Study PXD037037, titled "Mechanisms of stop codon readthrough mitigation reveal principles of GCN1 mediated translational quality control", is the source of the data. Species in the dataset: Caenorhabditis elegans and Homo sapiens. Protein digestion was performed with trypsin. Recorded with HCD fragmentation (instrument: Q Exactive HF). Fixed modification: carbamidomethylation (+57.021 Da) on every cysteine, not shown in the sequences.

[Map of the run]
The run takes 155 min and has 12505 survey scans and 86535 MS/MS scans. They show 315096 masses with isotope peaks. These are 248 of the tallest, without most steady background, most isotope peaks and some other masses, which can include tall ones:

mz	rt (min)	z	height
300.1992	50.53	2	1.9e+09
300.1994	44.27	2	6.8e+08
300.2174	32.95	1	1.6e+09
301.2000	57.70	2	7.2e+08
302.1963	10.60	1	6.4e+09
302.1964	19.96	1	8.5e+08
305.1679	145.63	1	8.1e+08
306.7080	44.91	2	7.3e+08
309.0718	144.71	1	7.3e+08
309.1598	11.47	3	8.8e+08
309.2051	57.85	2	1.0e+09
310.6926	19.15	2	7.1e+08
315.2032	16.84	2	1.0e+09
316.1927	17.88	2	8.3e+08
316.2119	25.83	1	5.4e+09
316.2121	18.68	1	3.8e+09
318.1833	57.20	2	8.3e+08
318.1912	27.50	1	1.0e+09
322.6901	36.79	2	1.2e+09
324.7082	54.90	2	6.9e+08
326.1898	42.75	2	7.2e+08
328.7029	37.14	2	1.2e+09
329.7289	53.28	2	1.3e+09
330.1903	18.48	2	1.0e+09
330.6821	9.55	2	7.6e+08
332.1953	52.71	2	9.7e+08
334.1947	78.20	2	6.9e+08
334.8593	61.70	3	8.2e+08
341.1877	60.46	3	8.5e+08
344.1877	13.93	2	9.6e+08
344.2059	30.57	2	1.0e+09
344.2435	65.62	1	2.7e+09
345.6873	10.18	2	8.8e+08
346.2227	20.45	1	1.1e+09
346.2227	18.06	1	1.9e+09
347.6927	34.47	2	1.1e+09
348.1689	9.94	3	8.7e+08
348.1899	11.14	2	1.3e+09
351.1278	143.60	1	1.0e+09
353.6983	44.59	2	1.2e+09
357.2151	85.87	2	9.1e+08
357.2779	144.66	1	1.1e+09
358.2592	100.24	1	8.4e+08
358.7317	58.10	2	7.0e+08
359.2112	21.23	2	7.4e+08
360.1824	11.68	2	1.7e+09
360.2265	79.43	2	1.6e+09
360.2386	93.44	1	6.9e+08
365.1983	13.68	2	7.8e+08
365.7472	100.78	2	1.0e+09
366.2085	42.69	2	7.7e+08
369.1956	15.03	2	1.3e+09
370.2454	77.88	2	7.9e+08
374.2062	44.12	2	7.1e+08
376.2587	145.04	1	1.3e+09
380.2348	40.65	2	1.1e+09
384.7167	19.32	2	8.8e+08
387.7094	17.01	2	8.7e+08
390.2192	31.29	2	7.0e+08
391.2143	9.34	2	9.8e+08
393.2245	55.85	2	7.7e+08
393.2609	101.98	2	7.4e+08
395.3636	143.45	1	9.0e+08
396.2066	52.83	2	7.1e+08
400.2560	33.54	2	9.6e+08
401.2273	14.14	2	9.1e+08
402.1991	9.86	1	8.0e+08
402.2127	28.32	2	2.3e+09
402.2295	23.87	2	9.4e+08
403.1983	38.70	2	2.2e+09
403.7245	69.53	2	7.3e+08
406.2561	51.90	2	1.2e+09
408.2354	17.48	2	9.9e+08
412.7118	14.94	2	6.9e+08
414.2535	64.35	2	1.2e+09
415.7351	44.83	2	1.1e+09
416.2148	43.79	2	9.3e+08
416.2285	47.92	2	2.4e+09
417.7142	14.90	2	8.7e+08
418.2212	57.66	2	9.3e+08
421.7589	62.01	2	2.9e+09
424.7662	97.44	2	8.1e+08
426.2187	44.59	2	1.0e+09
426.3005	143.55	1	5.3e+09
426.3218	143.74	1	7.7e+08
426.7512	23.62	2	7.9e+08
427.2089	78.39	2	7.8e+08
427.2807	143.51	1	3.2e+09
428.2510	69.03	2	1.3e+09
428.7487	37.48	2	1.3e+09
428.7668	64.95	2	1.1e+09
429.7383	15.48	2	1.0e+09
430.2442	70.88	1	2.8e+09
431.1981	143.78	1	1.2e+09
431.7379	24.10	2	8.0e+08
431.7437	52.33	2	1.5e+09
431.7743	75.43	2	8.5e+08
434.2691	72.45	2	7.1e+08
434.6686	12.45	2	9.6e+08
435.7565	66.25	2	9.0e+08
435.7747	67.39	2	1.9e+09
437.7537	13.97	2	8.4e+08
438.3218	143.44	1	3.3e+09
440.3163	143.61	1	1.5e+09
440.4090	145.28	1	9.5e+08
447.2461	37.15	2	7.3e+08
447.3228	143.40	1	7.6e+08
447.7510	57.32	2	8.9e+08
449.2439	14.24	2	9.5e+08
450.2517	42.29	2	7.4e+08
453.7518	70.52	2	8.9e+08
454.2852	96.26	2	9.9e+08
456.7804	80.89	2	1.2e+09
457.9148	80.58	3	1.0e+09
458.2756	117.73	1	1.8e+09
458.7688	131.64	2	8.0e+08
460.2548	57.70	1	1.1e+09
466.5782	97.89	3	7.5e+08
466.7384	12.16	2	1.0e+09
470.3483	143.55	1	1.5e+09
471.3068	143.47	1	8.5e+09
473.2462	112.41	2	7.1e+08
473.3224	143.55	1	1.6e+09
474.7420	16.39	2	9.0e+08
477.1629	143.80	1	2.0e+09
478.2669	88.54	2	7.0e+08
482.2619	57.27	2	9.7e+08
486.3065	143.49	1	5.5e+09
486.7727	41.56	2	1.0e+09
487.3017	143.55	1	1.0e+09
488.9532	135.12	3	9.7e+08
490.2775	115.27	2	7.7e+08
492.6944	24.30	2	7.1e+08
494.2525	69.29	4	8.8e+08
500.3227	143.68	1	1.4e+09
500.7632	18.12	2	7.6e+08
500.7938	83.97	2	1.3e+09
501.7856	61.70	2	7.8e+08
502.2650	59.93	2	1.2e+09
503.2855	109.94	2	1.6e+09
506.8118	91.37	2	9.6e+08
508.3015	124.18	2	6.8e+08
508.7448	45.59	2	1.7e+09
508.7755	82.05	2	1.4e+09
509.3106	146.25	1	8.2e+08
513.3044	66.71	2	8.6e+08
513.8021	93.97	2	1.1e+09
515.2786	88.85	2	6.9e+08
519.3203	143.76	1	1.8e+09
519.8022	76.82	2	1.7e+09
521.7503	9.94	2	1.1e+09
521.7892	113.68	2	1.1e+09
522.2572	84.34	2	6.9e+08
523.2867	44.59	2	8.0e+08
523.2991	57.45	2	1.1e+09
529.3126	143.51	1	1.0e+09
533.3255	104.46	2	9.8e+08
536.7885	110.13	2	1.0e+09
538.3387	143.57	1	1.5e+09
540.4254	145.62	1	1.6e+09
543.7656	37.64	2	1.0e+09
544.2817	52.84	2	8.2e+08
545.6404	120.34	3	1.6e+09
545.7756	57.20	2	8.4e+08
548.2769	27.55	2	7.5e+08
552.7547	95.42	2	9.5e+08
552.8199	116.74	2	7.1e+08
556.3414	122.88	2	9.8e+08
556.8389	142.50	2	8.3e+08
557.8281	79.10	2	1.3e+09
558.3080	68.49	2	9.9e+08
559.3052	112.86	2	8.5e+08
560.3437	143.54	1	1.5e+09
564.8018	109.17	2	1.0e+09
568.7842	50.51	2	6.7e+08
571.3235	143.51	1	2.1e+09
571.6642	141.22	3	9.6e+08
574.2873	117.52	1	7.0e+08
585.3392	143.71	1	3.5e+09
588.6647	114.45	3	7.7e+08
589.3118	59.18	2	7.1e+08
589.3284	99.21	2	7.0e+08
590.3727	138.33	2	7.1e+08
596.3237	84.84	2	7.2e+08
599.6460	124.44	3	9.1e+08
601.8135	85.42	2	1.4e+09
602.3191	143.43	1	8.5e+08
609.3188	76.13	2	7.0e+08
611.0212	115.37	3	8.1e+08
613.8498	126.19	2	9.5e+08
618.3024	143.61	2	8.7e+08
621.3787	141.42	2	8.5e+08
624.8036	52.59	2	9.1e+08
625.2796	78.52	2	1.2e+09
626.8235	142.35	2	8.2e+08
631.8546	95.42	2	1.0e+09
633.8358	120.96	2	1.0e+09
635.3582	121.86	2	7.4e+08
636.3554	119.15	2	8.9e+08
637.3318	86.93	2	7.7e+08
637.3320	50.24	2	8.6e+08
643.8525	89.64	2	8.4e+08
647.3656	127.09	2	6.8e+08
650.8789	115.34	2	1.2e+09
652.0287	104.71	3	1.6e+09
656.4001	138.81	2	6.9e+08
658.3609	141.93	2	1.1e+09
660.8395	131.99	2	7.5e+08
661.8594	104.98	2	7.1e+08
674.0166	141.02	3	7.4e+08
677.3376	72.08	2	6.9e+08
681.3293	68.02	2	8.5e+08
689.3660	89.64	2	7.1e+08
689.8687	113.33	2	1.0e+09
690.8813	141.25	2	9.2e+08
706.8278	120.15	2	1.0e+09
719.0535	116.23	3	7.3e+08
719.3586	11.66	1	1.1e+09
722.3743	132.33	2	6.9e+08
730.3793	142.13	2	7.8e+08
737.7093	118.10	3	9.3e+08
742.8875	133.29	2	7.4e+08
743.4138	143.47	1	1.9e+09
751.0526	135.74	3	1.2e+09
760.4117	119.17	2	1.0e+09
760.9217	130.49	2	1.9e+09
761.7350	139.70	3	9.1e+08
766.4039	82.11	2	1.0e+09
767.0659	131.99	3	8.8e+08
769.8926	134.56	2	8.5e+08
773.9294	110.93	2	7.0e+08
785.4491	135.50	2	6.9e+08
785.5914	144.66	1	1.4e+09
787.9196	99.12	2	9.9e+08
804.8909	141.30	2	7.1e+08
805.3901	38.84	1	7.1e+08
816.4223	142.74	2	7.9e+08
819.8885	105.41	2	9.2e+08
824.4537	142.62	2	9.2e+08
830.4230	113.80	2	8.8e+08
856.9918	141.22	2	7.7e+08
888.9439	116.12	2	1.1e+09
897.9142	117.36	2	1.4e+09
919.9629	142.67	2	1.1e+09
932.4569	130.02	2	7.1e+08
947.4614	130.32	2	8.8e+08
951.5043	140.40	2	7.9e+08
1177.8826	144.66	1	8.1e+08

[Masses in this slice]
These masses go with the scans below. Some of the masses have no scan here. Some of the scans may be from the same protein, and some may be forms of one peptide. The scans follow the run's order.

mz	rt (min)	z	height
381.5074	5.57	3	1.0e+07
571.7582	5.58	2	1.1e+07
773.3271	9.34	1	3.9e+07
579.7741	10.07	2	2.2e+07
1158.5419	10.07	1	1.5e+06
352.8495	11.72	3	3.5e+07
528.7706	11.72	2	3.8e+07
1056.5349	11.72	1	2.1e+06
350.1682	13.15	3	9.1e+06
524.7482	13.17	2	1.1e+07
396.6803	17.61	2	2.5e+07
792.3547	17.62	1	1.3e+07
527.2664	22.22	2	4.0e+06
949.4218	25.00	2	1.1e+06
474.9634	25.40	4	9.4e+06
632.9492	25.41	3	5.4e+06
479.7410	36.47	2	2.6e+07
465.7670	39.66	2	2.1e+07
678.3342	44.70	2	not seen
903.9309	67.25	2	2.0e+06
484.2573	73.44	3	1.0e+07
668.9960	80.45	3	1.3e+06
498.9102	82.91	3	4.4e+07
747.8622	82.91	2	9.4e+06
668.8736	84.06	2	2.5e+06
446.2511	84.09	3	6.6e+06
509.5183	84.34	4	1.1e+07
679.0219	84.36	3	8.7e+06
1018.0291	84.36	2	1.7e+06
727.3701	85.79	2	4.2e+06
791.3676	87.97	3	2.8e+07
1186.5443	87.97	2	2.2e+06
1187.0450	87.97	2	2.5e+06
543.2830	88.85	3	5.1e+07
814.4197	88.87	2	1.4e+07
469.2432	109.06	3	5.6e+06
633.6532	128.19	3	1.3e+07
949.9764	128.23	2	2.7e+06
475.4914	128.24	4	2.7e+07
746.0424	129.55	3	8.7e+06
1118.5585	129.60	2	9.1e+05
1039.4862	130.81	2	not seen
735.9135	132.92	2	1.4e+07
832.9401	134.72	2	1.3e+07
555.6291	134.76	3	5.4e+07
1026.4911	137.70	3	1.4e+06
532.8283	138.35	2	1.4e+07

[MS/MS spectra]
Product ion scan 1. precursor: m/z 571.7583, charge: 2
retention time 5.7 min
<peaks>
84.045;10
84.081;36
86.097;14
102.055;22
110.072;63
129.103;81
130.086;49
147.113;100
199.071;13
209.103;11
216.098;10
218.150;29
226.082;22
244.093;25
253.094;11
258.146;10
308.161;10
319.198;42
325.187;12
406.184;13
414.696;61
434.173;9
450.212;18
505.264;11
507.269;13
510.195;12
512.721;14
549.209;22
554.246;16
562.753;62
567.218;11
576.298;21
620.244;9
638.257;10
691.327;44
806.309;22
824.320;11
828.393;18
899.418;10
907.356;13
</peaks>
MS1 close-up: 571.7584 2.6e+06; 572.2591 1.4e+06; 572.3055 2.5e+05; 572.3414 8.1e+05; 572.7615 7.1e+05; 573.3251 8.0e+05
ID: ENAHDAADTAK
Posterior probability: 99%
Could also be: none
Marked peaks:
| m/z | ion |
|---|---|
| 147.113 | y1 |
| 218.150 | y2 |
| 319.198 | y3 |
| 505.264 | y5 |
| 576.298 | y6 |
| 691.327 | y7 |
| 828.393 | y8 |
| 414.696 | y8²⁺ |
| 899.418 | y9 |
| 450.212 | y9²⁺ |
| 244.093 | b2 |
| 567.218 | b5 |
| 638.257 | b6 |
| 824.320 | b8 |
| 129.103 | y1-H2O |
| 130.086 | y1-NH3 |
| 406.184 | y8-NH3²⁺ |
| 226.082 | b2-H2O |
| 434.173 | b4-H2O |
| 549.209 | b5-H2O |
| 620.244 | b6-H2O |
| 806.309 | b8-H2O |
| 907.356 | b9-H2O |
| 102.055 | a1 |
| 216.098 | a2 |
| 562.753 | prec-H2O²⁺ |
| 209.103 | internal AH |
| 253.094 | internal HD |
| 84.045 | imm(E-H2O) |
| 84.081 | imm(K-NH3) |
| 110.072 | imm(H) |

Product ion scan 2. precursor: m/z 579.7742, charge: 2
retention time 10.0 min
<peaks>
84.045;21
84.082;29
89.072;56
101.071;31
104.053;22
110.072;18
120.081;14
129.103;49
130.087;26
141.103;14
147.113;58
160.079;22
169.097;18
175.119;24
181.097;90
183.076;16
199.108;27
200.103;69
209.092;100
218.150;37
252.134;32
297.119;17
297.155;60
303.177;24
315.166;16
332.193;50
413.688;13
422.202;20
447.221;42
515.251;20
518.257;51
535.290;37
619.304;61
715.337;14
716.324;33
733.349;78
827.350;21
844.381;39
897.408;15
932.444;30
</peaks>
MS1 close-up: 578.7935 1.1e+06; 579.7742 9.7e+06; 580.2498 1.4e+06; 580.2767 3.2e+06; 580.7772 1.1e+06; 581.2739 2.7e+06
ID: EPAQNTADNAK
Posterior probability: 99%
Could also be: none
Marked peaks:
| m/z | ion |
|---|---|
| 147.113 | y1 |
| 218.150 | y2 |
| 332.193 | y3 |
| 447.221 | y4 |
| 518.257 | y5 |
| 619.304 | y6 |
| 733.349 | y7 |
| 932.444 | y9 |
| 515.251 | y10²⁺ |
| 827.350 | b8 |
| 129.103 | y1-H2O |
| 130.087 | y1-NH3 |
| 315.166 | y3-NH3 |
| 715.337 | y7-H2O |
| 716.324 | y7-NH3 |
| 844.381 | y8-NH3 |
| 422.202 | y8-H2O²⁺ |
| 209.092 | b2-H2O |
| 199.108 | a2 |
| 141.103 | internal PA-CO |
| 169.097 | internal PA |
| 200.103 | internal AQ |
| 297.155 | internal PAQ |
| 84.045 | imm(E-H2O) |
| 84.082 | imm(K-NH3) |
| 101.071 | imm(Q) |

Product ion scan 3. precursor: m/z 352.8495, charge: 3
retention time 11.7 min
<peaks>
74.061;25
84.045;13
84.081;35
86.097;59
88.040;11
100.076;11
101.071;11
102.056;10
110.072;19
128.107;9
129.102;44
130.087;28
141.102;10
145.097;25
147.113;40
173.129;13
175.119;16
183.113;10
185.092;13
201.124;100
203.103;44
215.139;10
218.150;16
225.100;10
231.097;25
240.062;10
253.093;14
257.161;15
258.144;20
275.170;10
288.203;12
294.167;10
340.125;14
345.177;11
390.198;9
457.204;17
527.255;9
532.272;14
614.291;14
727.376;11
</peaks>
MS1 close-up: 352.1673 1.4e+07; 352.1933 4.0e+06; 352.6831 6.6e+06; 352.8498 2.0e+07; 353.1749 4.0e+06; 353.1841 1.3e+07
ID: VTELSHDQK
Posterior probability: 99%
Could also be: none
Marked peaks:
| m/z | ion |
|---|---|
| 147.113 | y1 |
| 74.061 | y1²⁺ |
| 275.170 | y2 |
| 390.198 | y3 |
| 527.255 | y4 |
| 614.291 | y5 |
| 727.376 | y6 |
| 201.124 | b2 |
| 129.102 | y1-H2O |
| 130.087 | y1-NH3 |
| 257.161 | y2-H2O |
| 258.144 | y2-NH3 |
| 183.113 | b2-H2O |
| 173.129 | a2 |
| 203.103 | internal TE-CO |
| 225.100 | internal SH |
| 231.097 | internal TE |
| 253.093 | internal HD |
| 340.125 | internal SHD |
| 84.045 | imm(E-H2O) |
| 84.081 | imm(K-NH3) |
| 86.097 | imm(L/I) |
| 88.040 | imm(D) |
| 101.071 | imm(Q) |
| 102.056 | imm(E) |
| 110.072 | imm(H) |

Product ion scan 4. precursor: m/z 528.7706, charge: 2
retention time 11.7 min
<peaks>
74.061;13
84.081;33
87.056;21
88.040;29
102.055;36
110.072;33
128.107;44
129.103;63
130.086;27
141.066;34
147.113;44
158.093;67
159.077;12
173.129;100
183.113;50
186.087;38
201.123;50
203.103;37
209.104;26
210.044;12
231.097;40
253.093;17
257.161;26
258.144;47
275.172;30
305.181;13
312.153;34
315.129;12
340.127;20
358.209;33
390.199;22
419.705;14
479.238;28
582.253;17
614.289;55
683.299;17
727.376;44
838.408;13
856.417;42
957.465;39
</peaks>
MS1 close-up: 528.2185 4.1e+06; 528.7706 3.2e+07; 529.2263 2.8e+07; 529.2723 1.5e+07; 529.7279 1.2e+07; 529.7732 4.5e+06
The same neutral mass as scan 3, in a different charge state and at about the same time. The peaks in common include scan 3's b2, y1, y2, y3, y5 and y6.
ID: VTELSHDQK
Posterior probability: 99%
Could also be: none
Marked peaks:
| m/z | ion |
|---|---|
| 147.113 | y1 |
| 275.172 | y2 |
| 390.199 | y3 |
| 614.289 | y5 |
| 727.376 | y6 |
| 856.417 | y7 |
| 957.465 | y8 |
| 479.238 | y8²⁺ |
| 201.123 | b2 |
| 129.103 | y1-H2O |
| 130.086 | y1-NH3 |
| 257.161 | y2-H2O |
| 258.144 | y2-NH3 |
| 838.408 | y7-H2O |
| 419.705 | y7-H2O²⁺ |
| 183.113 | b2-H2O |
| 312.153 | b3-H2O |
| 173.129 | a2 |
| 203.103 | internal TE-CO |
| 231.097 | internal TE |
| 253.093 | internal HD |
| 340.127 | internal SHD |
| 74.061 | imm(T) |
| 84.081 | imm(K-NH3) |
| 88.040 | imm(D) |
| 102.055 | imm(E) |
| 110.072 | imm(H) |

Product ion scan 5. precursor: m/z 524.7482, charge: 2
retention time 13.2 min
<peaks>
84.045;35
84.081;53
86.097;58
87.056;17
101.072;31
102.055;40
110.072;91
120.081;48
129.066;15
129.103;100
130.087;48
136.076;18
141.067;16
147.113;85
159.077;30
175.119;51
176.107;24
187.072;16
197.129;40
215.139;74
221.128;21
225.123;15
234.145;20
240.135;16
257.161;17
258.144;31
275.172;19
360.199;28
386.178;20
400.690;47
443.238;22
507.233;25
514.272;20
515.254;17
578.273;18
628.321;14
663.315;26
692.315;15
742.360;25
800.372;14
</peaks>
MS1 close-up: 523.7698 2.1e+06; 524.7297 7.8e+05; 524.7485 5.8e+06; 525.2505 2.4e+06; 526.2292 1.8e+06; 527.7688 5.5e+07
ID: FTHMQEQK
Posterior probability: 95%
Could also be: none
Marked peaks:
| m/z | ion |
|---|---|
| 147.113 | y1 |
| 275.172 | y2 |
| 663.315 | y5 |
| 800.372 | y6 |
| 400.690 | y6²⁺ |
| 386.178 | b3 |
| 129.103 | y1-H2O |
| 130.087 | y1-NH3 |
| 257.161 | y2-H2O |
| 258.144 | y2-NH3 |
| 221.128 | a2 |
| 84.045 | imm(E-H2O) |
| 84.081 | imm(K-NH3) |
| 101.072 | imm(Q) |
| 102.055 | imm(E) |
| 110.072 | imm(H) |
| 120.081 | imm(F) |

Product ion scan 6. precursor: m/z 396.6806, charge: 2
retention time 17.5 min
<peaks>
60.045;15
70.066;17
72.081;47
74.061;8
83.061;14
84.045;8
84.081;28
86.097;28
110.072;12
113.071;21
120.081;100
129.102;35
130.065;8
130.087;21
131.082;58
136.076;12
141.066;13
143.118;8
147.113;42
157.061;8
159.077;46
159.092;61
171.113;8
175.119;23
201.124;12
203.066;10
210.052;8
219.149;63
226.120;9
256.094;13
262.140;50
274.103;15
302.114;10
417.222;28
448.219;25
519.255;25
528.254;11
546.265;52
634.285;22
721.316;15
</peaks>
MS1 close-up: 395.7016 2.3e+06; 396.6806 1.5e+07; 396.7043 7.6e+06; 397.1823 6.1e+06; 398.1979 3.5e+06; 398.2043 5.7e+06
ID: ASDAWDK
Posterior probability: 99%
Could also be: none
Marked peaks:
| m/z | ion |
|---|---|
| 147.113 | y1 |
| 262.140 | y2 |
| 448.219 | y3 |
| 519.255 | y4 |
| 634.285 | y5 |
| 721.316 | y6 |
| 159.077 | b2 |
| 274.103 | b3 |
| 129.102 | y1-H2O |
| 130.087 | y1-NH3 |
| 141.066 | b2-H2O |
| 256.094 | b3-H2O |
| 131.082 | a2 |
| 203.066 | internal SD |
| 302.114 | internal WD |
| 60.045 | imm(S) |
| 84.081 | imm(K-NH3) |
| 159.092 | imm(W) |

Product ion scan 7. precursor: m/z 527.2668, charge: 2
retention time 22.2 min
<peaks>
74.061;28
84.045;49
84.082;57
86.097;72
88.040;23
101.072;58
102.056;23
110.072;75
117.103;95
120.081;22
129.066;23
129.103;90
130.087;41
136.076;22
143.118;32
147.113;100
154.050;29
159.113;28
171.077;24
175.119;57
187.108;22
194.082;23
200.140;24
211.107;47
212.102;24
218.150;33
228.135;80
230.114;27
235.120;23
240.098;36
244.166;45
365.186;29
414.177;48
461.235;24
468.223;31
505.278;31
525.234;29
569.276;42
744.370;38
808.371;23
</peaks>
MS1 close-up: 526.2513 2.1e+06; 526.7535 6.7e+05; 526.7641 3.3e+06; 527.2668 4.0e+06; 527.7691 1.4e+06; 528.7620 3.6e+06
ID: VQQQGFM[+15.9949]AK isolated at M+1
Posterior probability: 99%
Could also be: none
Marked peaks:
| m/z | ion |
|---|---|
| 147.113 | y1 |
| 218.150 | y2 |
| 365.186 | y3 |
| 569.276 | y5 |
| 228.135 | b2 |
| 129.103 | y1-H2O |
| 130.087 | y1-NH3 |
| 505.278 | y5-CH4SO |
| 808.371 | y7-NH3 |
| 211.107 | b2-NH3 |
| 200.140 | a2 |
| 84.045 | imm(Q-NH3) |
| 84.082 | imm(K-NH3) |
| 101.072 | imm(Q) |
| 120.081 | imm(F) |

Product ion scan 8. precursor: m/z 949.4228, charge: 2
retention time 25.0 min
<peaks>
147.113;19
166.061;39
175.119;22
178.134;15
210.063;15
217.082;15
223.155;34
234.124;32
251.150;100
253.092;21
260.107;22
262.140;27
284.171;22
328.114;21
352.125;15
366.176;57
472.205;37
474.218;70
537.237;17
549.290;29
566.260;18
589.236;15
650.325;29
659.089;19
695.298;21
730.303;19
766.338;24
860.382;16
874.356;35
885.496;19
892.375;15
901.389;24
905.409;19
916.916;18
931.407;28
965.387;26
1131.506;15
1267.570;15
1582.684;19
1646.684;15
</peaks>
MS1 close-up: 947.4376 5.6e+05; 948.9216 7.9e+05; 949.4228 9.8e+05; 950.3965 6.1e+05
ID: LHDAEEAASNYM[+15.9949]HGAHK isolated at M+1
Posterior probability: 99%
Could also be: none
Marked peaks:
| m/z | ion |
|---|---|
| 147.113 | y1 |
| 284.171 | y2 |
| 549.290 | y5 |
| 1131.506 | y10 |
| 1646.684 | y15 |
| 892.375 | y16²⁺ |
| 251.150 | b2 |
| 366.176 | b3 |
| 566.260 | b5 |
| 695.298 | b6 |
| 766.338 | b7 |
| 1582.684 | y15-CH4SO |
| 860.382 | y16-CH4SO²⁺ |
| 223.155 | a2 |
| 916.916 | prec-CH4SO²⁺ |

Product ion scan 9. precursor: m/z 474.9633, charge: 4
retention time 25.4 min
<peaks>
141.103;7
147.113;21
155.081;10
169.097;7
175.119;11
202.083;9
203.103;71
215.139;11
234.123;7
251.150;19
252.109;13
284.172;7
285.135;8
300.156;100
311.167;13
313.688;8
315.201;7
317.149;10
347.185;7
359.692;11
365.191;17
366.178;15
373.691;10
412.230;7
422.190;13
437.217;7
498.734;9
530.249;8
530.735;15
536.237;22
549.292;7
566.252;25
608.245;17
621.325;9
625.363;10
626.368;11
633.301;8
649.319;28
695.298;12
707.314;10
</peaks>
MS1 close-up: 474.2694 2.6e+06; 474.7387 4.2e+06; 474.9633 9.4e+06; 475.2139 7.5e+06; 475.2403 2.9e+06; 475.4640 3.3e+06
ID: LHDAEEAASNYM[+15.9949]HGAHK
Posterior probability: 99%
Could also be: none
Marked peaks:
| m/z | ion |
|---|---|
| 147.113 | y1 |
| 284.172 | y2 |
| 412.230 | y4 |
| 549.292 | y5 |
| 530.735 | y9²⁺ |
| 251.150 | b2 |
| 366.178 | b3 |
| 437.217 | b4 |
| 566.252 | b5 |
| 695.298 | b6 |
| 498.734 | y9-CH4SO²⁺ |

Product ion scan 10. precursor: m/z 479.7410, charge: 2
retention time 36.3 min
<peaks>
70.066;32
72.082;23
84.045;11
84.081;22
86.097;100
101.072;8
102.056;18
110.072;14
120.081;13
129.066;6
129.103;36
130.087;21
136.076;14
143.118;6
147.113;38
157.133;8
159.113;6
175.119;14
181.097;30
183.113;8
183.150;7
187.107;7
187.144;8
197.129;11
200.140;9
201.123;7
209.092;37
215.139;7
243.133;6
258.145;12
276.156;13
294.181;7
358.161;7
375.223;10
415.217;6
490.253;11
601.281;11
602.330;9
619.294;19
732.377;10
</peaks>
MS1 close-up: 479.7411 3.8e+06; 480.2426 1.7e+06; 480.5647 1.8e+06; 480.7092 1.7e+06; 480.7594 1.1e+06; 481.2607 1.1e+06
ID: EPIEDVEK
Posterior probability: 99%
Could also be: none
Marked peaks:
| m/z | ion |
|---|---|
| 147.113 | y1 |
| 276.156 | y2 |
| 375.223 | y3 |
| 490.253 | y4 |
| 619.294 | y5 |
| 732.377 | y6 |
| 415.217 | y7²⁺ |
| 129.103 | y1-H2O |
| 130.087 | y1-NH3 |
| 258.145 | y2-H2O |
| 601.281 | y5-H2O |
| 209.092 | b2-H2O |
| 102.056 | a1 |
| 215.139 | internal IE-CO |
| 243.133 | internal IE |
| 358.161 | internal IED |
| 70.066 | imm(P) |
| 72.082 | imm(V) |
| 84.045 | imm(E-H2O) |
| 84.081 | imm(K-NH3) |
| 86.097 | imm(L/I) |

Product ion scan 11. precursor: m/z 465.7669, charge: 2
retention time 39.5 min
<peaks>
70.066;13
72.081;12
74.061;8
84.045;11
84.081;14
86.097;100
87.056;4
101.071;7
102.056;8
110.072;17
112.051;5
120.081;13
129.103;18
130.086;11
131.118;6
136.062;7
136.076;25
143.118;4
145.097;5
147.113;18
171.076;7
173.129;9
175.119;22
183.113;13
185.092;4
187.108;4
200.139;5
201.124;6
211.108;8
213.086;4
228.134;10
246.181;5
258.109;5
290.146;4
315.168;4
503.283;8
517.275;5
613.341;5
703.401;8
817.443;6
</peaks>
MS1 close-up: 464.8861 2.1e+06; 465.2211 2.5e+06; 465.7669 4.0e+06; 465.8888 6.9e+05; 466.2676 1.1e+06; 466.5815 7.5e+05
ID: LNSIEQVK
Posterior probability: 99%
Could also be: none
Marked peaks:
| m/z | ion |
|---|---|
| 147.113 | y1 |
| 246.181 | y2 |
| 503.283 | y4 |
| 703.401 | y6 |
| 817.443 | y7 |
| 228.134 | b2 |
| 315.168 | b3 |
| 129.103 | y1-H2O |
| 130.086 | y1-NH3 |
| 211.108 | b2-NH3 |
| 200.139 | a2 |
| 173.129 | internal SI-CO |
| 183.113 | internal SI-H2O |
| 201.124 | internal SI |
| 258.109 | internal EQ |
| 72.081 | imm(V) |
| 84.045 | imm(E-H2O) |
| 84.081 | imm(K-NH3) |
| 86.097 | imm(L/I) |
| 87.056 | imm(N) |
| 101.071 | imm(Q) |
| 102.056 | imm(E) |

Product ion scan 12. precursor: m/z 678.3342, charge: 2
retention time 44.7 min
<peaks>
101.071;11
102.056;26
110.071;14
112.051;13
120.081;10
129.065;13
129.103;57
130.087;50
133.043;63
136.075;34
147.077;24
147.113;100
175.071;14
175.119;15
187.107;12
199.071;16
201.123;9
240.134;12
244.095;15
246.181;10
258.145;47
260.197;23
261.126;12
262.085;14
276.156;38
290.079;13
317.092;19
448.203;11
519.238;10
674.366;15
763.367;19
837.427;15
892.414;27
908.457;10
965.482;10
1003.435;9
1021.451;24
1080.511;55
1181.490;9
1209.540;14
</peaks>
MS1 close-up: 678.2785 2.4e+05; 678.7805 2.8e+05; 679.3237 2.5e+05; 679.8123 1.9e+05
ID: VRAEAFYAGDEK
Posterior probability: 99%
Could also be: none
Marked peaks:
| m/z | ion |
|---|---|
| 147.113 | y1 |
| 276.156 | y2 |
| 448.203 | y4 |
| 519.238 | y5 |
| 674.366 | b6 |
| 837.427 | b7 |
| 908.457 | b8 |
| 965.482 | b9 |
| 1080.511 | b10 |
| 1209.540 | b11 |
| 129.103 | y1-H2O |
| 130.087 | y1-NH3 |
| 258.145 | y2-H2O |
| 101.071 | internal AG-CO |
| 129.065 | internal AG |
| 102.056 | imm(E) |
| 120.081 | imm(F) |
| 136.075 | imm(Y) |

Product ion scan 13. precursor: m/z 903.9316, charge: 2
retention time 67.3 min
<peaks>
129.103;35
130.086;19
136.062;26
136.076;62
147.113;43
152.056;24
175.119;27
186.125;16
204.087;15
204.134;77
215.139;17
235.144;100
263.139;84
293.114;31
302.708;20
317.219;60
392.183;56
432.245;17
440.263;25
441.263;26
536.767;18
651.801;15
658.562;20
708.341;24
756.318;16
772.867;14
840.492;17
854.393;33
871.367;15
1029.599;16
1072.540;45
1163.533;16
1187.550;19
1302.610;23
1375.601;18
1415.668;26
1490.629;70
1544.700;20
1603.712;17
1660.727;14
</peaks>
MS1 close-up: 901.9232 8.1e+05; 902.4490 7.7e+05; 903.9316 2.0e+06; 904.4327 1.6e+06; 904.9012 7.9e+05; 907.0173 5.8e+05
ID: VYEIDDGTRNPDDLGK
Posterior probability: 99%
Could also be: none
Marked peaks:
| m/z | ion |
|---|---|
| 147.113 | y1 |
| 204.134 | y2 |
| 317.219 | y3 |
| 432.245 | y4 |
| 1072.540 | y10 |
| 536.767 | y10²⁺ |
| 1187.550 | y11 |
| 1302.610 | y12 |
| 651.801 | y12²⁺ |
| 1415.668 | y13 |
| 708.341 | y13²⁺ |
| 1544.700 | y14 |
| 772.867 | y14²⁺ |
| 854.393 | y15²⁺ |
| 263.139 | b2 |
| 392.183 | b3 |
| 1163.533 | b10 |
| 1375.601 | b12 |
| 1490.629 | b13 |
| 1603.712 | b14 |
| 1660.727 | b15 |
| 129.103 | y1-H2O |
| 130.086 | y1-NH3 |
| 186.125 | y2-H2O |
| 235.144 | a2 |
| 293.114 | internal YE |
| 136.076 | imm(Y) |

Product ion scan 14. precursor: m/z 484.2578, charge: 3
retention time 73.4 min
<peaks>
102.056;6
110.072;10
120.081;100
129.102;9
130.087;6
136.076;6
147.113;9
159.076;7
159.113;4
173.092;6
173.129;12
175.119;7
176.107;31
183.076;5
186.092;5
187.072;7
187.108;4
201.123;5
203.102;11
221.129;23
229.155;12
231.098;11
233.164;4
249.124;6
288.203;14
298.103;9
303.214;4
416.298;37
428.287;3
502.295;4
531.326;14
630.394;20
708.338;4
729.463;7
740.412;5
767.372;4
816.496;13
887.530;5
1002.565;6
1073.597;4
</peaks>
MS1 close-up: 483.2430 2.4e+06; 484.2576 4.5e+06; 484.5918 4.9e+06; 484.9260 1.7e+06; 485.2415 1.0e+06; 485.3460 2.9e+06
ID: FTEADASVVDIRK
Posterior probability: 99%
Could also be: none
Marked peaks:
| m/z | ion |
|---|---|
| 147.113 | y1 |
| 303.214 | y2 |
| 416.298 | y3 |
| 531.326 | y4 |
| 630.394 | y5 |
| 729.463 | y6 |
| 816.496 | y7 |
| 887.530 | y8 |
| 1002.565 | y9 |
| 1073.597 | y10 |
| 249.124 | b2 |
| 129.102 | y1-H2O |
| 130.087 | y1-NH3 |
| 221.129 | a2 |
| 159.076 | internal AS |
| 159.113 | internal SV-CO |
| 187.072 | internal AD |
| 187.108 | internal SV |
| 203.102 | internal TE-CO |
| 231.098 | internal TE |
| 102.056 | imm(E) |
| 120.081 | imm(F) |

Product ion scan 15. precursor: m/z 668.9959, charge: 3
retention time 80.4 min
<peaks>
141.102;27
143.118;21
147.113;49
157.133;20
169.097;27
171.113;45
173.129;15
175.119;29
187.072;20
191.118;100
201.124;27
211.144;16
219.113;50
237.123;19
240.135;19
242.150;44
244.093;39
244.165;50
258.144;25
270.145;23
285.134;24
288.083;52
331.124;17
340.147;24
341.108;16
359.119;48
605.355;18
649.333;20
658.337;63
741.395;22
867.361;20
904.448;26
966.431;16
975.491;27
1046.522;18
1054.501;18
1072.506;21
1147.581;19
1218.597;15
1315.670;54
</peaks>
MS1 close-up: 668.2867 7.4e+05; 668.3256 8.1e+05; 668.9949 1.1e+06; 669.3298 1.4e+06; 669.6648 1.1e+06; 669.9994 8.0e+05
ID: FADDGALPATAAYHTTSAPK
Posterior probability: 99%
Could also be: none
Marked peaks:
| m/z | ion |
|---|---|
| 147.113 | y1 |
| 244.165 | y2 |
| 741.395 | y7 |
| 904.448 | y8 |
| 975.491 | y9 |
| 1046.522 | y10 |
| 1147.581 | y11 |
| 1218.597 | y12 |
| 1315.670 | y13 |
| 658.337 | y13²⁺ |
| 219.113 | b2 |
| 649.333 | y13-H2O²⁺ |
| 191.118 | a2 |
| 141.102 | internal PA-CO |
| 169.097 | internal PA |
| 187.072 | internal AD |
| 211.144 | internal LP |
| 242.150 | internal GAL |
| 244.093 | internal DGA |
| 270.145 | internal PAT |
| 288.083 | internal DDG |
| 359.119 | internal ADDG |

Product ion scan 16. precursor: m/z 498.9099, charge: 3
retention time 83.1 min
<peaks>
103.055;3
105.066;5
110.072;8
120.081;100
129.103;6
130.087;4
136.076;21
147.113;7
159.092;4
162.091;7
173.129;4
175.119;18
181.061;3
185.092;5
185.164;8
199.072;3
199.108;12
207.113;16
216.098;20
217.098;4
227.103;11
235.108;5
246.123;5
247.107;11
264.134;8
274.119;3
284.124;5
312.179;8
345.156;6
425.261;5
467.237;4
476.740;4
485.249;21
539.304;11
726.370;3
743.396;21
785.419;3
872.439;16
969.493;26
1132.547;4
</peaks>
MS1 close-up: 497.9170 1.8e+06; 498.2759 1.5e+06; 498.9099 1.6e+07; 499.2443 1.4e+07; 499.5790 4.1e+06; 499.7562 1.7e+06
ID: FSQYPEGFNLHR
Posterior probability: 99%
Could also be: none
Marked peaks:
| m/z | ion |
|---|---|
| 175.119 | y1 |
| 312.179 | y2 |
| 425.261 | y3 |
| 539.304 | y4 |
| 743.396 | y6 |
| 872.439 | y7 |
| 969.493 | y8 |
| 485.249 | y8²⁺ |
| 1132.547 | y9 |
| 235.108 | b2 |
| 726.370 | y6-NH3 |
| 476.740 | y8-NH3²⁺ |
| 217.098 | b2-H2O |
| 345.156 | b3-H2O |
| 207.113 | a2 |
| 199.108 | internal PE-CO |
| 216.098 | internal SQ |
| 227.103 | internal PE |
| 284.124 | internal PEG |
| 110.072 | imm(H) |
| 120.081 | imm(F) |
| 136.076 | imm(Y) |

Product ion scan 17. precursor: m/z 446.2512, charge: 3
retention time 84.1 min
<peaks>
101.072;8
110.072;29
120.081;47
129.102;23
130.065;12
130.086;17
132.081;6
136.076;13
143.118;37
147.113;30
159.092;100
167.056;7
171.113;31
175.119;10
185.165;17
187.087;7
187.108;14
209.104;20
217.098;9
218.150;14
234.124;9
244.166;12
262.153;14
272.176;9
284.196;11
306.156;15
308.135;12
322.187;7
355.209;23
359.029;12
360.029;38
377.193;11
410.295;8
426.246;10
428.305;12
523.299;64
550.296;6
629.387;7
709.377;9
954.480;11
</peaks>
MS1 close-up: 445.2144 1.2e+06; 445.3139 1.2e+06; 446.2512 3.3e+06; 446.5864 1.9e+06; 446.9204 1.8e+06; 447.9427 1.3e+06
ID: LGIVSGTWPAHAK
Posterior probability: 99%
Could also be: none
Marked peaks:
| m/z | ion |
|---|---|
| 147.113 | y1 |
| 218.150 | y2 |
| 355.209 | y3 |
| 426.246 | y4 |
| 523.299 | y5 |
| 262.153 | y5²⁺ |
| 709.377 | y6 |
| 954.480 | y9 |
| 171.113 | b2 |
| 284.196 | b3 |
| 129.102 | y1-H2O |
| 130.086 | y1-NH3 |
| 143.118 | a2 |
| 187.108 | internal VS |
| 209.104 | internal AH |
| 306.156 | internal PAH |
| 377.193 | internal PAHA |
| 110.072 | imm(H) |
| 159.092 | imm(W) |

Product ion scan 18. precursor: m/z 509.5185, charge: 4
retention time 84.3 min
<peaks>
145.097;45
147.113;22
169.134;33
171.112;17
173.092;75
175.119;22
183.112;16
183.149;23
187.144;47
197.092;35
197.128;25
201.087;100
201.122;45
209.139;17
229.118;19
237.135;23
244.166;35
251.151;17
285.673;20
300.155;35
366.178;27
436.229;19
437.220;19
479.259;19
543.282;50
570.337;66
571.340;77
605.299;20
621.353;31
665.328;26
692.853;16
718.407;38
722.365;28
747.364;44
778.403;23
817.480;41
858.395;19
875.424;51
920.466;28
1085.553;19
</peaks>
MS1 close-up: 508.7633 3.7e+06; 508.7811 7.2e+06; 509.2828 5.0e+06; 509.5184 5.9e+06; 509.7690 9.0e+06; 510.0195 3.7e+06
ID: ATIDIHVAEPLQGEREEK
Posterior probability: 90%
Could also be: none
Marked peaks:
| m/z | ion |
|---|---|
| 147.113 | y1 |
| 747.364 | y6 |
| 875.424 | y7 |
| 1085.553 | y9 |
| 543.282 | y9²⁺ |
| 692.853 | y12²⁺ |
| 173.092 | b2 |
| 858.395 | y7-NH3 |
| 145.097 | a2 |
| 300.155 | internal VAE |
| 366.178 | internal DIH |
| 479.259 | internal IDIH |

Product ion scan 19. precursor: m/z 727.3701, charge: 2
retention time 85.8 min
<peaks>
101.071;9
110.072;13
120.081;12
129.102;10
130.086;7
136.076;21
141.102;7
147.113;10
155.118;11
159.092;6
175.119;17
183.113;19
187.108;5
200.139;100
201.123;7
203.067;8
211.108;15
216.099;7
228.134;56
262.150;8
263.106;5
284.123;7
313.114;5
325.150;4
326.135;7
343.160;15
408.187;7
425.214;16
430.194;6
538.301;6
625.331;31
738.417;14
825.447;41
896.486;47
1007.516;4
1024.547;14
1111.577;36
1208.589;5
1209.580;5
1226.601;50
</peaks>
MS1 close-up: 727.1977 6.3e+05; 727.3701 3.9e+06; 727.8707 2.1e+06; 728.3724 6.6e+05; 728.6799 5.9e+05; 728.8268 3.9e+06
ID: NLDSQASISIYSR
Posterior probability: 99%
Could also be: none
Marked peaks:
| m/z | ion |
|---|---|
| 175.119 | y1 |
| 262.150 | y2 |
| 425.214 | y3 |
| 538.301 | y4 |
| 625.331 | y5 |
| 738.417 | y6 |
| 825.447 | y7 |
| 896.486 | y8 |
| 1024.547 | y9 |
| 1111.577 | y10 |
| 1226.601 | y11 |
| 228.134 | b2 |
| 343.160 | b3 |
| 430.194 | b4 |
| 408.187 | y3-NH3 |
| 1007.516 | y9-NH3 |
| 1208.589 | y11-H2O |
| 1209.580 | y11-NH3 |
| 211.108 | b2-NH3 |
| 325.150 | b3-H2O |
| 326.135 | b3-NH3 |
| 200.139 | a2 |
| 183.113 | internal SI-H2O |
| 201.123 | internal SI |
| 203.067 | internal DS |
| 216.099 | internal SQ |
| 101.071 | imm(Q) |
| 136.076 | imm(Y) |

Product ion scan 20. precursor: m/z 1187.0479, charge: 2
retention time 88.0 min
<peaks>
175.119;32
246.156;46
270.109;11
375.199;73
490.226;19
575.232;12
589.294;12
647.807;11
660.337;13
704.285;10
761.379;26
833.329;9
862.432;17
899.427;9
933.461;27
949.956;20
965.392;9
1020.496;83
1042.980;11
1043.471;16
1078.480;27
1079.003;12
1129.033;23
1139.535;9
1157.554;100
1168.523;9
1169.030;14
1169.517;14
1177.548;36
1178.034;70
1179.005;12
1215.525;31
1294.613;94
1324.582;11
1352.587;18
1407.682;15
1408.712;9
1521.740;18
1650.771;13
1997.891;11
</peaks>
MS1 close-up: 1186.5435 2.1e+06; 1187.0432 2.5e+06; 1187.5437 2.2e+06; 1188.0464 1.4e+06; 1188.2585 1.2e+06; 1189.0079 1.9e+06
ID: DTAGETFENIHHSATTAVDEAR isolated at M+1
Posterior probability: 99%
Could also be: none
Marked peaks:
| m/z | ion |
|---|---|
| 175.119 | y1 |
| 246.156 | y2 |
| 375.199 | y3 |
| 490.226 | y4 |
| 589.294 | y5 |
| 660.337 | y6 |
| 761.379 | y7 |
| 862.432 | y8 |
| 933.461 | y9 |
| 1020.496 | y10 |
| 1157.554 | y11 |
| 1294.613 | y12 |
| 647.807 | y12²⁺ |
| 1407.682 | y13 |
| 1521.740 | y14 |
| 1650.771 | y15 |
| 899.427 | y16²⁺ |
| 949.956 | y17²⁺ |
| 1042.980 | y19²⁺ |
| 1129.033 | y21²⁺ |
| 575.232 | b6 |
| 965.392 | b9 |
| 1078.480 | b10 |
| 1215.525 | b11 |
| 1352.587 | b12 |
| 1997.891 | b19 |
| 1139.535 | y11-H2O |
| 270.109 | b3-H2O |
| 704.285 | b7-H2O |
| 833.329 | b8-H2O |
| 1177.548 | prec-H2O²⁺ |
| 1178.034 | prec-NH3²⁺ |

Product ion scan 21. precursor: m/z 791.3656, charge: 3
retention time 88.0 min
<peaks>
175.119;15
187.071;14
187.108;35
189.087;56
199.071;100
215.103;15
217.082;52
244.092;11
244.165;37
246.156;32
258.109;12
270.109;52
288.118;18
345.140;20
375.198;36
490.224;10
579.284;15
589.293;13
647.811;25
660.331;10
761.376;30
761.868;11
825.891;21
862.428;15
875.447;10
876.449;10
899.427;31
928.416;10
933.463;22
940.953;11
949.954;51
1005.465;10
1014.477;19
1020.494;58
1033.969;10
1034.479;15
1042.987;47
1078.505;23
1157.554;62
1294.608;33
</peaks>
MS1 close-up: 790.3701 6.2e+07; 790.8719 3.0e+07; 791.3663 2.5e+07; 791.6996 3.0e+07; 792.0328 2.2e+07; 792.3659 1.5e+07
ID: DTAGETFENIHHSATTAVDEAR
Posterior probability: 99%
Could also be: none
Marked peaks:
| m/z | ion |
|---|---|
| 175.119 | y1 |
| 246.156 | y2 |
| 375.198 | y3 |
| 490.224 | y4 |
| 589.293 | y5 |
| 660.331 | y6 |
| 761.376 | y7 |
| 862.428 | y8 |
| 933.463 | y9 |
| 1020.494 | y10 |
| 1157.554 | y11 |
| 579.284 | y11²⁺ |
| 1294.608 | y12 |
| 647.811 | y12²⁺ |
| 825.891 | y15²⁺ |
| 899.427 | y16²⁺ |
| 949.954 | y17²⁺ |
| 1014.477 | y18²⁺ |
| 1042.987 | y19²⁺ |
| 1078.505 | y20²⁺ |
| 217.082 | b2 |
| 288.118 | b3 |
| 345.140 | b4 |
| 940.953 | y17-H2O²⁺ |
| 1005.465 | y18-H2O²⁺ |
| 1033.969 | y19-H2O²⁺ |
| 1034.479 | y19-NH3²⁺ |
| 199.071 | b2-H2O |
| 270.109 | b3-H2O |
| 189.087 | a2 |
| 187.071 | internal GE |
| 187.108 | internal VD-CO |
| 215.103 | internal VD |
| 244.092 | internal EN |
| 258.109 | internal AGE |

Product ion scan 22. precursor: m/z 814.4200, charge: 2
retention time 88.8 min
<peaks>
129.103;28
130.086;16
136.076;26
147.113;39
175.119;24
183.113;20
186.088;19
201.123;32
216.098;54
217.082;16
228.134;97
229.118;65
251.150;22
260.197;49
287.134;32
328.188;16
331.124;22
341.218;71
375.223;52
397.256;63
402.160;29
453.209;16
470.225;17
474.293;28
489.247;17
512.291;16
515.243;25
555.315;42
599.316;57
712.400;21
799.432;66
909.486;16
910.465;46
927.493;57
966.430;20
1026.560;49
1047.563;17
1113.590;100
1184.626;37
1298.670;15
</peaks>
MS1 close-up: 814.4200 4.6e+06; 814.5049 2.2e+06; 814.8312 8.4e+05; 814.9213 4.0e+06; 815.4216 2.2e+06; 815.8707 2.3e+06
ID: LDTNASVQSISDHLK
Posterior probability: 99%
Could also be: none
Marked peaks:
| m/z | ion |
|---|---|
| 147.113 | y1 |
| 260.197 | y2 |
| 397.256 | y3 |
| 599.316 | y5 |
| 712.400 | y6 |
| 799.432 | y7 |
| 927.493 | y8 |
| 1026.560 | y9 |
| 1113.590 | y10 |
| 1184.626 | y11 |
| 1298.670 | y12 |
| 229.118 | b2 |
| 515.243 | b5 |
| 129.103 | y1-H2O |
| 130.086 | y1-NH3 |
| 909.486 | y8-H2O |
| 910.465 | y8-NH3 |
| 201.123 | a2 |
| 186.088 | internal NA |
| 216.098 | internal TN |
| 217.082 | internal DT |
| 228.134 | internal VQ |
| 251.150 | internal HL |
| 287.134 | internal TNA |
| 331.124 | internal DTN |
| 402.160 | internal DTNA |
| 453.209 | internal ISDH |

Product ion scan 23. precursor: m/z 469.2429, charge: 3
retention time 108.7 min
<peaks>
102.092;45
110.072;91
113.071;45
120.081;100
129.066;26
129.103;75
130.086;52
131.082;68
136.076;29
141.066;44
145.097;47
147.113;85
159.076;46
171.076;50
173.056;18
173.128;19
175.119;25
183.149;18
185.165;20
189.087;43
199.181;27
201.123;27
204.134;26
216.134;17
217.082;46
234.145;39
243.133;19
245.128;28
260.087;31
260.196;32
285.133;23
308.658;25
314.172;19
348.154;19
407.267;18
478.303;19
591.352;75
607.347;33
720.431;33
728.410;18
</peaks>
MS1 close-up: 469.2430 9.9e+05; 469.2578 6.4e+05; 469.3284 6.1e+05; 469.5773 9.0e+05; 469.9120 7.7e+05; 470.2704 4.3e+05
ID: GTDGSLFHPFLSK
Posterior probability: 90%
Could also be: none
Marked peaks:
| m/z | ion |
|---|---|
| 147.113 | y1 |
| 234.145 | y2 |
| 591.352 | y5 |
| 728.410 | y6 |
| 159.076 | b2 |
| 129.103 | y1-H2O |
| 130.086 | y1-NH3 |
| 216.134 | y2-H2O |
| 141.066 | b2-H2O |
| 131.082 | a2 |
| 173.056 | internal DG |
| 173.128 | internal SL-CO |
| 189.087 | internal TD-CO |
| 201.123 | internal SL |
| 217.082 | internal TD |
| 245.128 | internal PF |
| 260.087 | internal DGS |
| 285.133 | internal FH |
| 110.072 | imm(H) |
| 120.081 | imm(F) |

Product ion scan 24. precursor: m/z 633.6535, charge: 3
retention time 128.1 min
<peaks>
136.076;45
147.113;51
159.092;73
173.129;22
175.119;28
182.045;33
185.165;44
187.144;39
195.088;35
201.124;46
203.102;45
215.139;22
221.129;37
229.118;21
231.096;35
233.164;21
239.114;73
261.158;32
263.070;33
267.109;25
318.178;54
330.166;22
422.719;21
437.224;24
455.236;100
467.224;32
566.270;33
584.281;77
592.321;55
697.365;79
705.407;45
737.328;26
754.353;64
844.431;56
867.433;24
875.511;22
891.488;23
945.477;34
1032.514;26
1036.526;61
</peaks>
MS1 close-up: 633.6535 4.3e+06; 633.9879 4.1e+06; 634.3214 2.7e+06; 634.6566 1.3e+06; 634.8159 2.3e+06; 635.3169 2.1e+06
ID: WTHTIDLSTFLEHGNK
Posterior probability: 99%
Could also be: none
Marked peaks:
| m/z | ion |
|---|---|
| 147.113 | y1 |
| 261.158 | y2 |
| 318.178 | y3 |
| 455.236 | y4 |
| 584.281 | y5 |
| 697.365 | y6 |
| 844.431 | y7 |
| 422.719 | y7²⁺ |
| 945.477 | y8 |
| 1032.514 | y9 |
| 754.353 | b6 |
| 867.433 | b7 |
| 437.224 | y4-H2O |
| 566.270 | y5-H2O |
| 173.129 | internal LS-CO |
| 187.144 | internal TI-CO |
| 195.088 | internal HG |
| 201.124 | internal LS |
| 215.139 | internal TI |
| 229.118 | internal ID |
| 239.114 | internal TH |
| 267.109 | internal EH |
| 330.166 | internal TID |
| 467.224 | internal HTID |
| 159.092 | imm(W) |

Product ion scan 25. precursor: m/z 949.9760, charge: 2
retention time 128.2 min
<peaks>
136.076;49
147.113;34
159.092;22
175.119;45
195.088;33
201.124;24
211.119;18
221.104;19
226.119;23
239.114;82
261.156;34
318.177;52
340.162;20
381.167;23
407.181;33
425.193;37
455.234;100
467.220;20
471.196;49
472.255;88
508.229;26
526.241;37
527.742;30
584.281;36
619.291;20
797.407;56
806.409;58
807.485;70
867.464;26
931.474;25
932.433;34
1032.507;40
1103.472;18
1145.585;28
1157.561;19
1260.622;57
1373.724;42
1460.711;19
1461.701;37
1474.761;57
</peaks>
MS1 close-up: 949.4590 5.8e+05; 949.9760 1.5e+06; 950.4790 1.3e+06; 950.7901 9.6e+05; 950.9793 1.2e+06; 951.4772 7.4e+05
Same neutral mass as scan 24, at another charge and at about the same time. The peaks in common include scan 24's y1, y2, y3, y4, y5 and y9.
ID: WTHTIDLSTFLEHGNK
Posterior probability: 99%
Could also be: none
Marked peaks:
| m/z | ion |
|---|---|
| 147.113 | y1 |
| 261.156 | y2 |
| 318.177 | y3 |
| 455.234 | y4 |
| 584.281 | y5 |
| 1032.507 | y9 |
| 1145.585 | y10 |
| 1260.622 | y11 |
| 1373.724 | y12 |
| 1474.761 | y13 |
| 806.409 | y14²⁺ |
| 425.193 | b3 |
| 526.241 | b4 |
| 797.407 | y14-H2O²⁺ |
| 407.181 | b3-H2O |
| 508.229 | b4-H2O |
| 195.088 | internal HG |
| 201.124 | internal LS |
| 211.119 | internal TH-CO |
| 221.104 | internal TH-H2O |
| 239.114 | internal TH |
| 340.162 | internal THT |
| 159.092 | imm(W) |

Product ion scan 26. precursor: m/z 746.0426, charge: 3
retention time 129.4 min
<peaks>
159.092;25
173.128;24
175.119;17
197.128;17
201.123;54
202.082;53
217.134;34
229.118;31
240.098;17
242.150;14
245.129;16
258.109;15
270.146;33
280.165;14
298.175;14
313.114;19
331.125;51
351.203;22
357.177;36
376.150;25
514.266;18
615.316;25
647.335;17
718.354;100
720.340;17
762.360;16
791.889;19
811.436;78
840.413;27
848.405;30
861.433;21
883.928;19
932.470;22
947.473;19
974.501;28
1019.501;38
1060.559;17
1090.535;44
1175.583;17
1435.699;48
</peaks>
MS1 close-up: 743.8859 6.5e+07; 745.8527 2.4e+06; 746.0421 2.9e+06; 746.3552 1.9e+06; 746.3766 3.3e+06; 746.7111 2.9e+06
ID: VEQLSPFPYDLVQQECRK
Posterior probability: 99%
Could also be: none
Marked peaks:
| m/z | ion |
|---|---|
| 720.340 | y5 |
| 848.405 | y6 |
| 947.473 | y7 |
| 1060.559 | y8 |
| 1175.583 | y9 |
| 1435.699 | y11 |
| 718.354 | y11²⁺ |
| 791.889 | y12²⁺ |
| 840.413 | y13²⁺ |
| 883.928 | y14²⁺ |
| 229.118 | b2 |
| 357.177 | b3 |
| 201.123 | a2 |
| 280.165 | internal LSP-H2O |
| 298.175 | internal LSP |
| 376.150 | internal PYD |

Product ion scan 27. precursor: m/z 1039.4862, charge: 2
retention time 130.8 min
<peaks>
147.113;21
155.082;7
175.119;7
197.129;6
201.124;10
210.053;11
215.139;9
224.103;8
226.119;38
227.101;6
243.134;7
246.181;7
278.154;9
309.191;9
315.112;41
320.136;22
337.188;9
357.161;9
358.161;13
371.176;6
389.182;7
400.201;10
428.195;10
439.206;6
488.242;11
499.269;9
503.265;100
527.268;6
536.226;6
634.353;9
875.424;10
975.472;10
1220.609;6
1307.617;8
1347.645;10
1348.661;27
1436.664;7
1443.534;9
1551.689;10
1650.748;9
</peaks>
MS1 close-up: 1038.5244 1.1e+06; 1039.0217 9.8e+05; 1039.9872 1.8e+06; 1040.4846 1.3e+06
ID: GPCIVDESMLTGESVPQMK
Posterior probability: 99%
Could also be: none
Marked peaks:
| m/z | ion |
|---|---|
| 147.113 | y1 |
| 278.154 | y2 |
| 503.265 | y4 |
| 875.424 | y8 |
| 1220.609 | y11 |
| 1307.617 | y12 |
| 1436.664 | y13 |
| 1551.689 | y14 |
| 1650.748 | y15 |
| 155.082 | b2 |
| 315.112 | b3 |
| 428.195 | b4 |
| 527.268 | b5 |
| 389.182 | y3-NH3 |
| 400.201 | a4 |
| 499.269 | a5 |
| 197.129 | internal VP |
| 215.139 | internal LT |
| 226.119 | internal PQ |
| 357.161 | internal PQM |
| 371.176 | internal PCI |

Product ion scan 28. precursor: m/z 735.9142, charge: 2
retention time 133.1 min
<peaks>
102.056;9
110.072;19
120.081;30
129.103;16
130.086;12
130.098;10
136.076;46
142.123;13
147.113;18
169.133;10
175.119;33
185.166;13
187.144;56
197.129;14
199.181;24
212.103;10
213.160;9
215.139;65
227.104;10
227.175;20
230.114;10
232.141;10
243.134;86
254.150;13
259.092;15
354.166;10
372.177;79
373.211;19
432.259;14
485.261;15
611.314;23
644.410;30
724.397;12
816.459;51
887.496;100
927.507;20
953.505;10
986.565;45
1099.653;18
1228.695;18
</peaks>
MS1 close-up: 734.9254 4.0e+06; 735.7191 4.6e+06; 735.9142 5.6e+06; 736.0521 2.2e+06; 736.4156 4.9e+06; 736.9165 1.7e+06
ID: IEELVAGDIVSIGR
Posterior probability: 99%
Could also be: none
Marked peaks:
| m/z | ion |
|---|---|
| 175.119 | y1 |
| 232.141 | y2 |
| 432.259 | y4 |
| 644.410 | y6 |
| 816.459 | y8 |
| 887.496 | y9 |
| 986.565 | y10 |
| 1099.653 | y11 |
| 1228.695 | y12 |
| 243.134 | b2 |
| 372.177 | b3 |
| 485.261 | b4 |
| 354.166 | b3-H2O |
| 215.139 | a2 |
| 185.166 | internal LV-CO |
| 213.160 | internal LV |
| 259.092 | internal EE |
| 102.056 | imm(E) |
Likely interfering peptide: LTGTLEGHTGWVTQIATYTR/3 at m/z 735.72, with b4 373.211, y5 611.314, y6 724.397, y8 953.505

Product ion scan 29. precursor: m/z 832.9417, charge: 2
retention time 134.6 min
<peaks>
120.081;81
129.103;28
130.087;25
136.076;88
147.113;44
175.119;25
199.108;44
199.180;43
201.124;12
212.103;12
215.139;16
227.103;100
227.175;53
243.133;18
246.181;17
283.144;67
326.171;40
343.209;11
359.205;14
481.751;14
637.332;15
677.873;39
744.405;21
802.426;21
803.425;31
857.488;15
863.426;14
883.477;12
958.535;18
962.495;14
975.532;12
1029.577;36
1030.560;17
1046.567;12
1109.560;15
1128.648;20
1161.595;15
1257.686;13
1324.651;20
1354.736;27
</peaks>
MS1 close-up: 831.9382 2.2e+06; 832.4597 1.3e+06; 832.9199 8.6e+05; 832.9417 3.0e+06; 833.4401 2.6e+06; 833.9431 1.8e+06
ID: FYPEVATLHDVFVK
Posterior probability: 99%
Could also be: none
Marked peaks:
| m/z | ion |
|---|---|
| 147.113 | y1 |
| 246.181 | y2 |
| 744.405 | y6 |
| 857.488 | y7 |
| 958.535 | y8 |
| 1029.577 | y9 |
| 1128.648 | y10 |
| 1257.686 | y11 |
| 1354.736 | y12 |
| 677.873 | y12²⁺ |
| 129.103 | y1-H2O |
| 130.087 | y1-NH3 |
| 283.144 | a2 |
| 199.108 | internal PE-CO |
| 215.139 | internal TL |
| 227.103 | internal PE |
| 326.171 | internal PEV |
| 120.081 | imm(F) |
| 136.076 | imm(Y) |

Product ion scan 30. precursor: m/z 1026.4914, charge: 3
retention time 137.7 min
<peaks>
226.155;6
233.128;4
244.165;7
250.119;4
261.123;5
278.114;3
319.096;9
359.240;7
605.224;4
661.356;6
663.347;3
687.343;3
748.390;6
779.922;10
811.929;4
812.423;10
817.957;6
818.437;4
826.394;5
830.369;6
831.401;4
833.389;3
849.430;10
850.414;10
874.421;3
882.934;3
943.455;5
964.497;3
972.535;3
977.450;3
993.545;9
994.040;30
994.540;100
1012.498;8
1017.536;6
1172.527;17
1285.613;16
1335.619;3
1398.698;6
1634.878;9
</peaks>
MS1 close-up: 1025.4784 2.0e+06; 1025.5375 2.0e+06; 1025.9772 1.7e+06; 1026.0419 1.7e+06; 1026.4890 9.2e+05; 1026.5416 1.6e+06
ID: YPFTNNLPKPDDNYIICYTSGTTGTPK
Posterior probability: 90%
Could also be: none
Marked peaks:
| m/z | ion |
|---|---|
| 244.165 | y2 |
| 661.356 | y7 |
| 748.390 | y8 |
| 849.430 | y9 |
| 1012.498 | y10 |
| 1172.527 | y11 |
| 1285.613 | y12 |
| 1398.698 | y13 |
| 1335.619 | y24²⁺ |
| 261.123 | b2 |
| 850.414 | b7 |
| 226.155 | y2-H2O |
| 833.389 | b7-NH3 |
| 233.128 | a2 |
| 605.224 | internal PDDNY |

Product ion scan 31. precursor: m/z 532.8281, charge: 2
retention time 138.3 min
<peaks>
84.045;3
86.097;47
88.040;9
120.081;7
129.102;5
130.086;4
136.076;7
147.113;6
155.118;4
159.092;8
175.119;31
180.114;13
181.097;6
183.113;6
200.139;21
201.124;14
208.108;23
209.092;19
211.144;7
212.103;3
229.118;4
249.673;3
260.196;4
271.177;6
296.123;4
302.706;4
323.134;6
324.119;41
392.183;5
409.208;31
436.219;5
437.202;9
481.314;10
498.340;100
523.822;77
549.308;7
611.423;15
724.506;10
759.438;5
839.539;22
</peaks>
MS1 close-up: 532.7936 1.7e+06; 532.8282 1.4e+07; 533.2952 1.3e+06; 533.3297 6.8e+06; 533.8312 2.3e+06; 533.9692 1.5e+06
ID: none found

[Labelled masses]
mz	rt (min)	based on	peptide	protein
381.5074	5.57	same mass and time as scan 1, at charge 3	ENAHDAADTAK	lea-1
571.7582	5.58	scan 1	ENAHDAADTAK	lea-1
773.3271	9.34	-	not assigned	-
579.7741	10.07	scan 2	EPAQNTADNAK	lea-1
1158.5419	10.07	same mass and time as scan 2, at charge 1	EPAQNTADNAK	lea-1
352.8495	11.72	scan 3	VTELSHDQK	ogdh-1
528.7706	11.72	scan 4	VTELSHDQK	ogdh-1
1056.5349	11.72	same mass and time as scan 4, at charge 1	VTELSHDQK	ogdh-1
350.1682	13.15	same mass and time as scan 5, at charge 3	FTHMQEQK	ogdh-1
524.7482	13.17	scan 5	FTHMQEQK	ogdh-1
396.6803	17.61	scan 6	ASDAWDK	lea-1
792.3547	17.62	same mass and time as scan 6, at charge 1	ASDAWDK	lea-1
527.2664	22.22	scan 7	VQQQGFM[+15.9949]AK isolated at M+1	acs-5
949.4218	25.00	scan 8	LHDAEEAASNYM[+15.9949]HGAHK isolated at M+1	lea-1
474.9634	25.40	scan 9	LHDAEEAASNYM[+15.9949]HGAHK	lea-1
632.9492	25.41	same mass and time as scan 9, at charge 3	LHDAEEAASNYM[+15.9949]HGAHK	lea-1
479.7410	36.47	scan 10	EPIEDVEK	catp-8
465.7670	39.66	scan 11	LNSIEQVK	acs-5
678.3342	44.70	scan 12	VRAEAFYAGDEK	ogdh-1
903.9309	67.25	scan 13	VYEIDDGTRNPDDLGK	scav-2
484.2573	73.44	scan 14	FTEADASVVDIRK	chmp-7
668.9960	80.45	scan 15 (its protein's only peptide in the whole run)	FADDGALPATAAYHTTSAPK	Uncharacterized protein (Q5FC73) (rests on one peptide)
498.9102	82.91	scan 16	FSQYPEGFNLHR	ogdh-1
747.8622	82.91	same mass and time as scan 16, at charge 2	FSQYPEGFNLHR	ogdh-1
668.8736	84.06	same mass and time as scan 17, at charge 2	LGIVSGTWPAHAK	clec-41
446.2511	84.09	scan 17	LGIVSGTWPAHAK	clec-41
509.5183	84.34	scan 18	ATIDIHVAEPLQGEREEK	wrk-1
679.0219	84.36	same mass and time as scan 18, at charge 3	ATIDIHVAEPLQGEREEK	wrk-1
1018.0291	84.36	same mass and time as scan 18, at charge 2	ATIDIHVAEPLQGEREEK	wrk-1
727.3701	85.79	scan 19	NLDSQASISIYSR	clec-41
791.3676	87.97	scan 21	DTAGETFENIHHSATTAVDEAR	lea-1
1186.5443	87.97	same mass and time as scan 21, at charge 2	DTAGETFENIHHSATTAVDEAR	lea-1
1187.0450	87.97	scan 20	DTAGETFENIHHSATTAVDEAR isolated at M+1	lea-1
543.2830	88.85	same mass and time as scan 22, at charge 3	LDTNASVQSISDHLK	ogdh-1
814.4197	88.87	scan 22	LDTNASVQSISDHLK	ogdh-1
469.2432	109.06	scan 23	GTDGSLFHPFLSK	scav-2
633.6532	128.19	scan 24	WTHTIDLSTFLEHGNK	wrk-1
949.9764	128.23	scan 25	WTHTIDLSTFLEHGNK	wrk-1
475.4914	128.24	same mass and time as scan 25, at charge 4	WTHTIDLSTFLEHGNK	wrk-1
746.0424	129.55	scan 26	VEQLSPFPYDLVQQECRK	ogdh-1
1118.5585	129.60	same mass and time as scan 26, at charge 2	VEQLSPFPYDLVQQECRK	ogdh-1
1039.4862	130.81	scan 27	GPCIVDESMLTGESVPQMK	catp-8
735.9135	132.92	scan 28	IEELVAGDIVSIGR	catp-8
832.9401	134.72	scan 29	FYPEVATLHDVFVK	acs-5
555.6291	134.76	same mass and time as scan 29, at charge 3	FYPEVATLHDVFVK	acs-5
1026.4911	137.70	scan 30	YPFTNNLPKPDDNYIICYTSGTTGTPK	acs-5
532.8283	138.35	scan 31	not assigned	-

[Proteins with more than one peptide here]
- Scans 1, 2, 6, 8, 9, 20 and 21: 5 peptides of Plant Late Embryo Abundant (LEA) related (lea-1, H2FLL1). These scans cover residues 229-239, 269-279, 395-401, 1142-1163 and 1239-1255 of its 1397 residues.
- Scans 3, 4, 5, 12, 16, 22 and 26: 6 peptides of 2-oxoglutarate dehydrogenase, mitochondrial (ogdh-1, O61199). These scans cover residues 126-140, 248-256, 392-403, 622-633, 932-949 and 1003-1010 of its 1029 residues.
- Scans 7, 11, 29 and 30: 4 peptides of Long-chain-fatty-acid--CoA ligase (acs-5, Q9XWD1). These scans cover residues 68-81, 241-267, 366-374 and 635-642 of its 687 residues.
- Scans 10, 27 and 28: 3 peptides of Probable manganese-transporting ATPase catp-8 (catp-8, P90747). These scans cover residues 263-276 and 292-318 of its 1178 residues.
- Scans 13 and 23: 2 peptides of SCAVenger receptor (CD36 family) related (scav-2, G5EBM7). These scans cover residues 248-263 and 288-300 of its 558 residues.
- Scans 17 and 19: 2 peptides of Cubilin (clec-41, P90732). These scans cover residues 349-361 and 502-514 of its 545 residues.
- Scans 18, 24 and 25: 2 peptides of Ig-like domain-containing protein (wrk-1, Q5WRR1). These scans cover residues 206-223 and 381-396 of its 452 residues.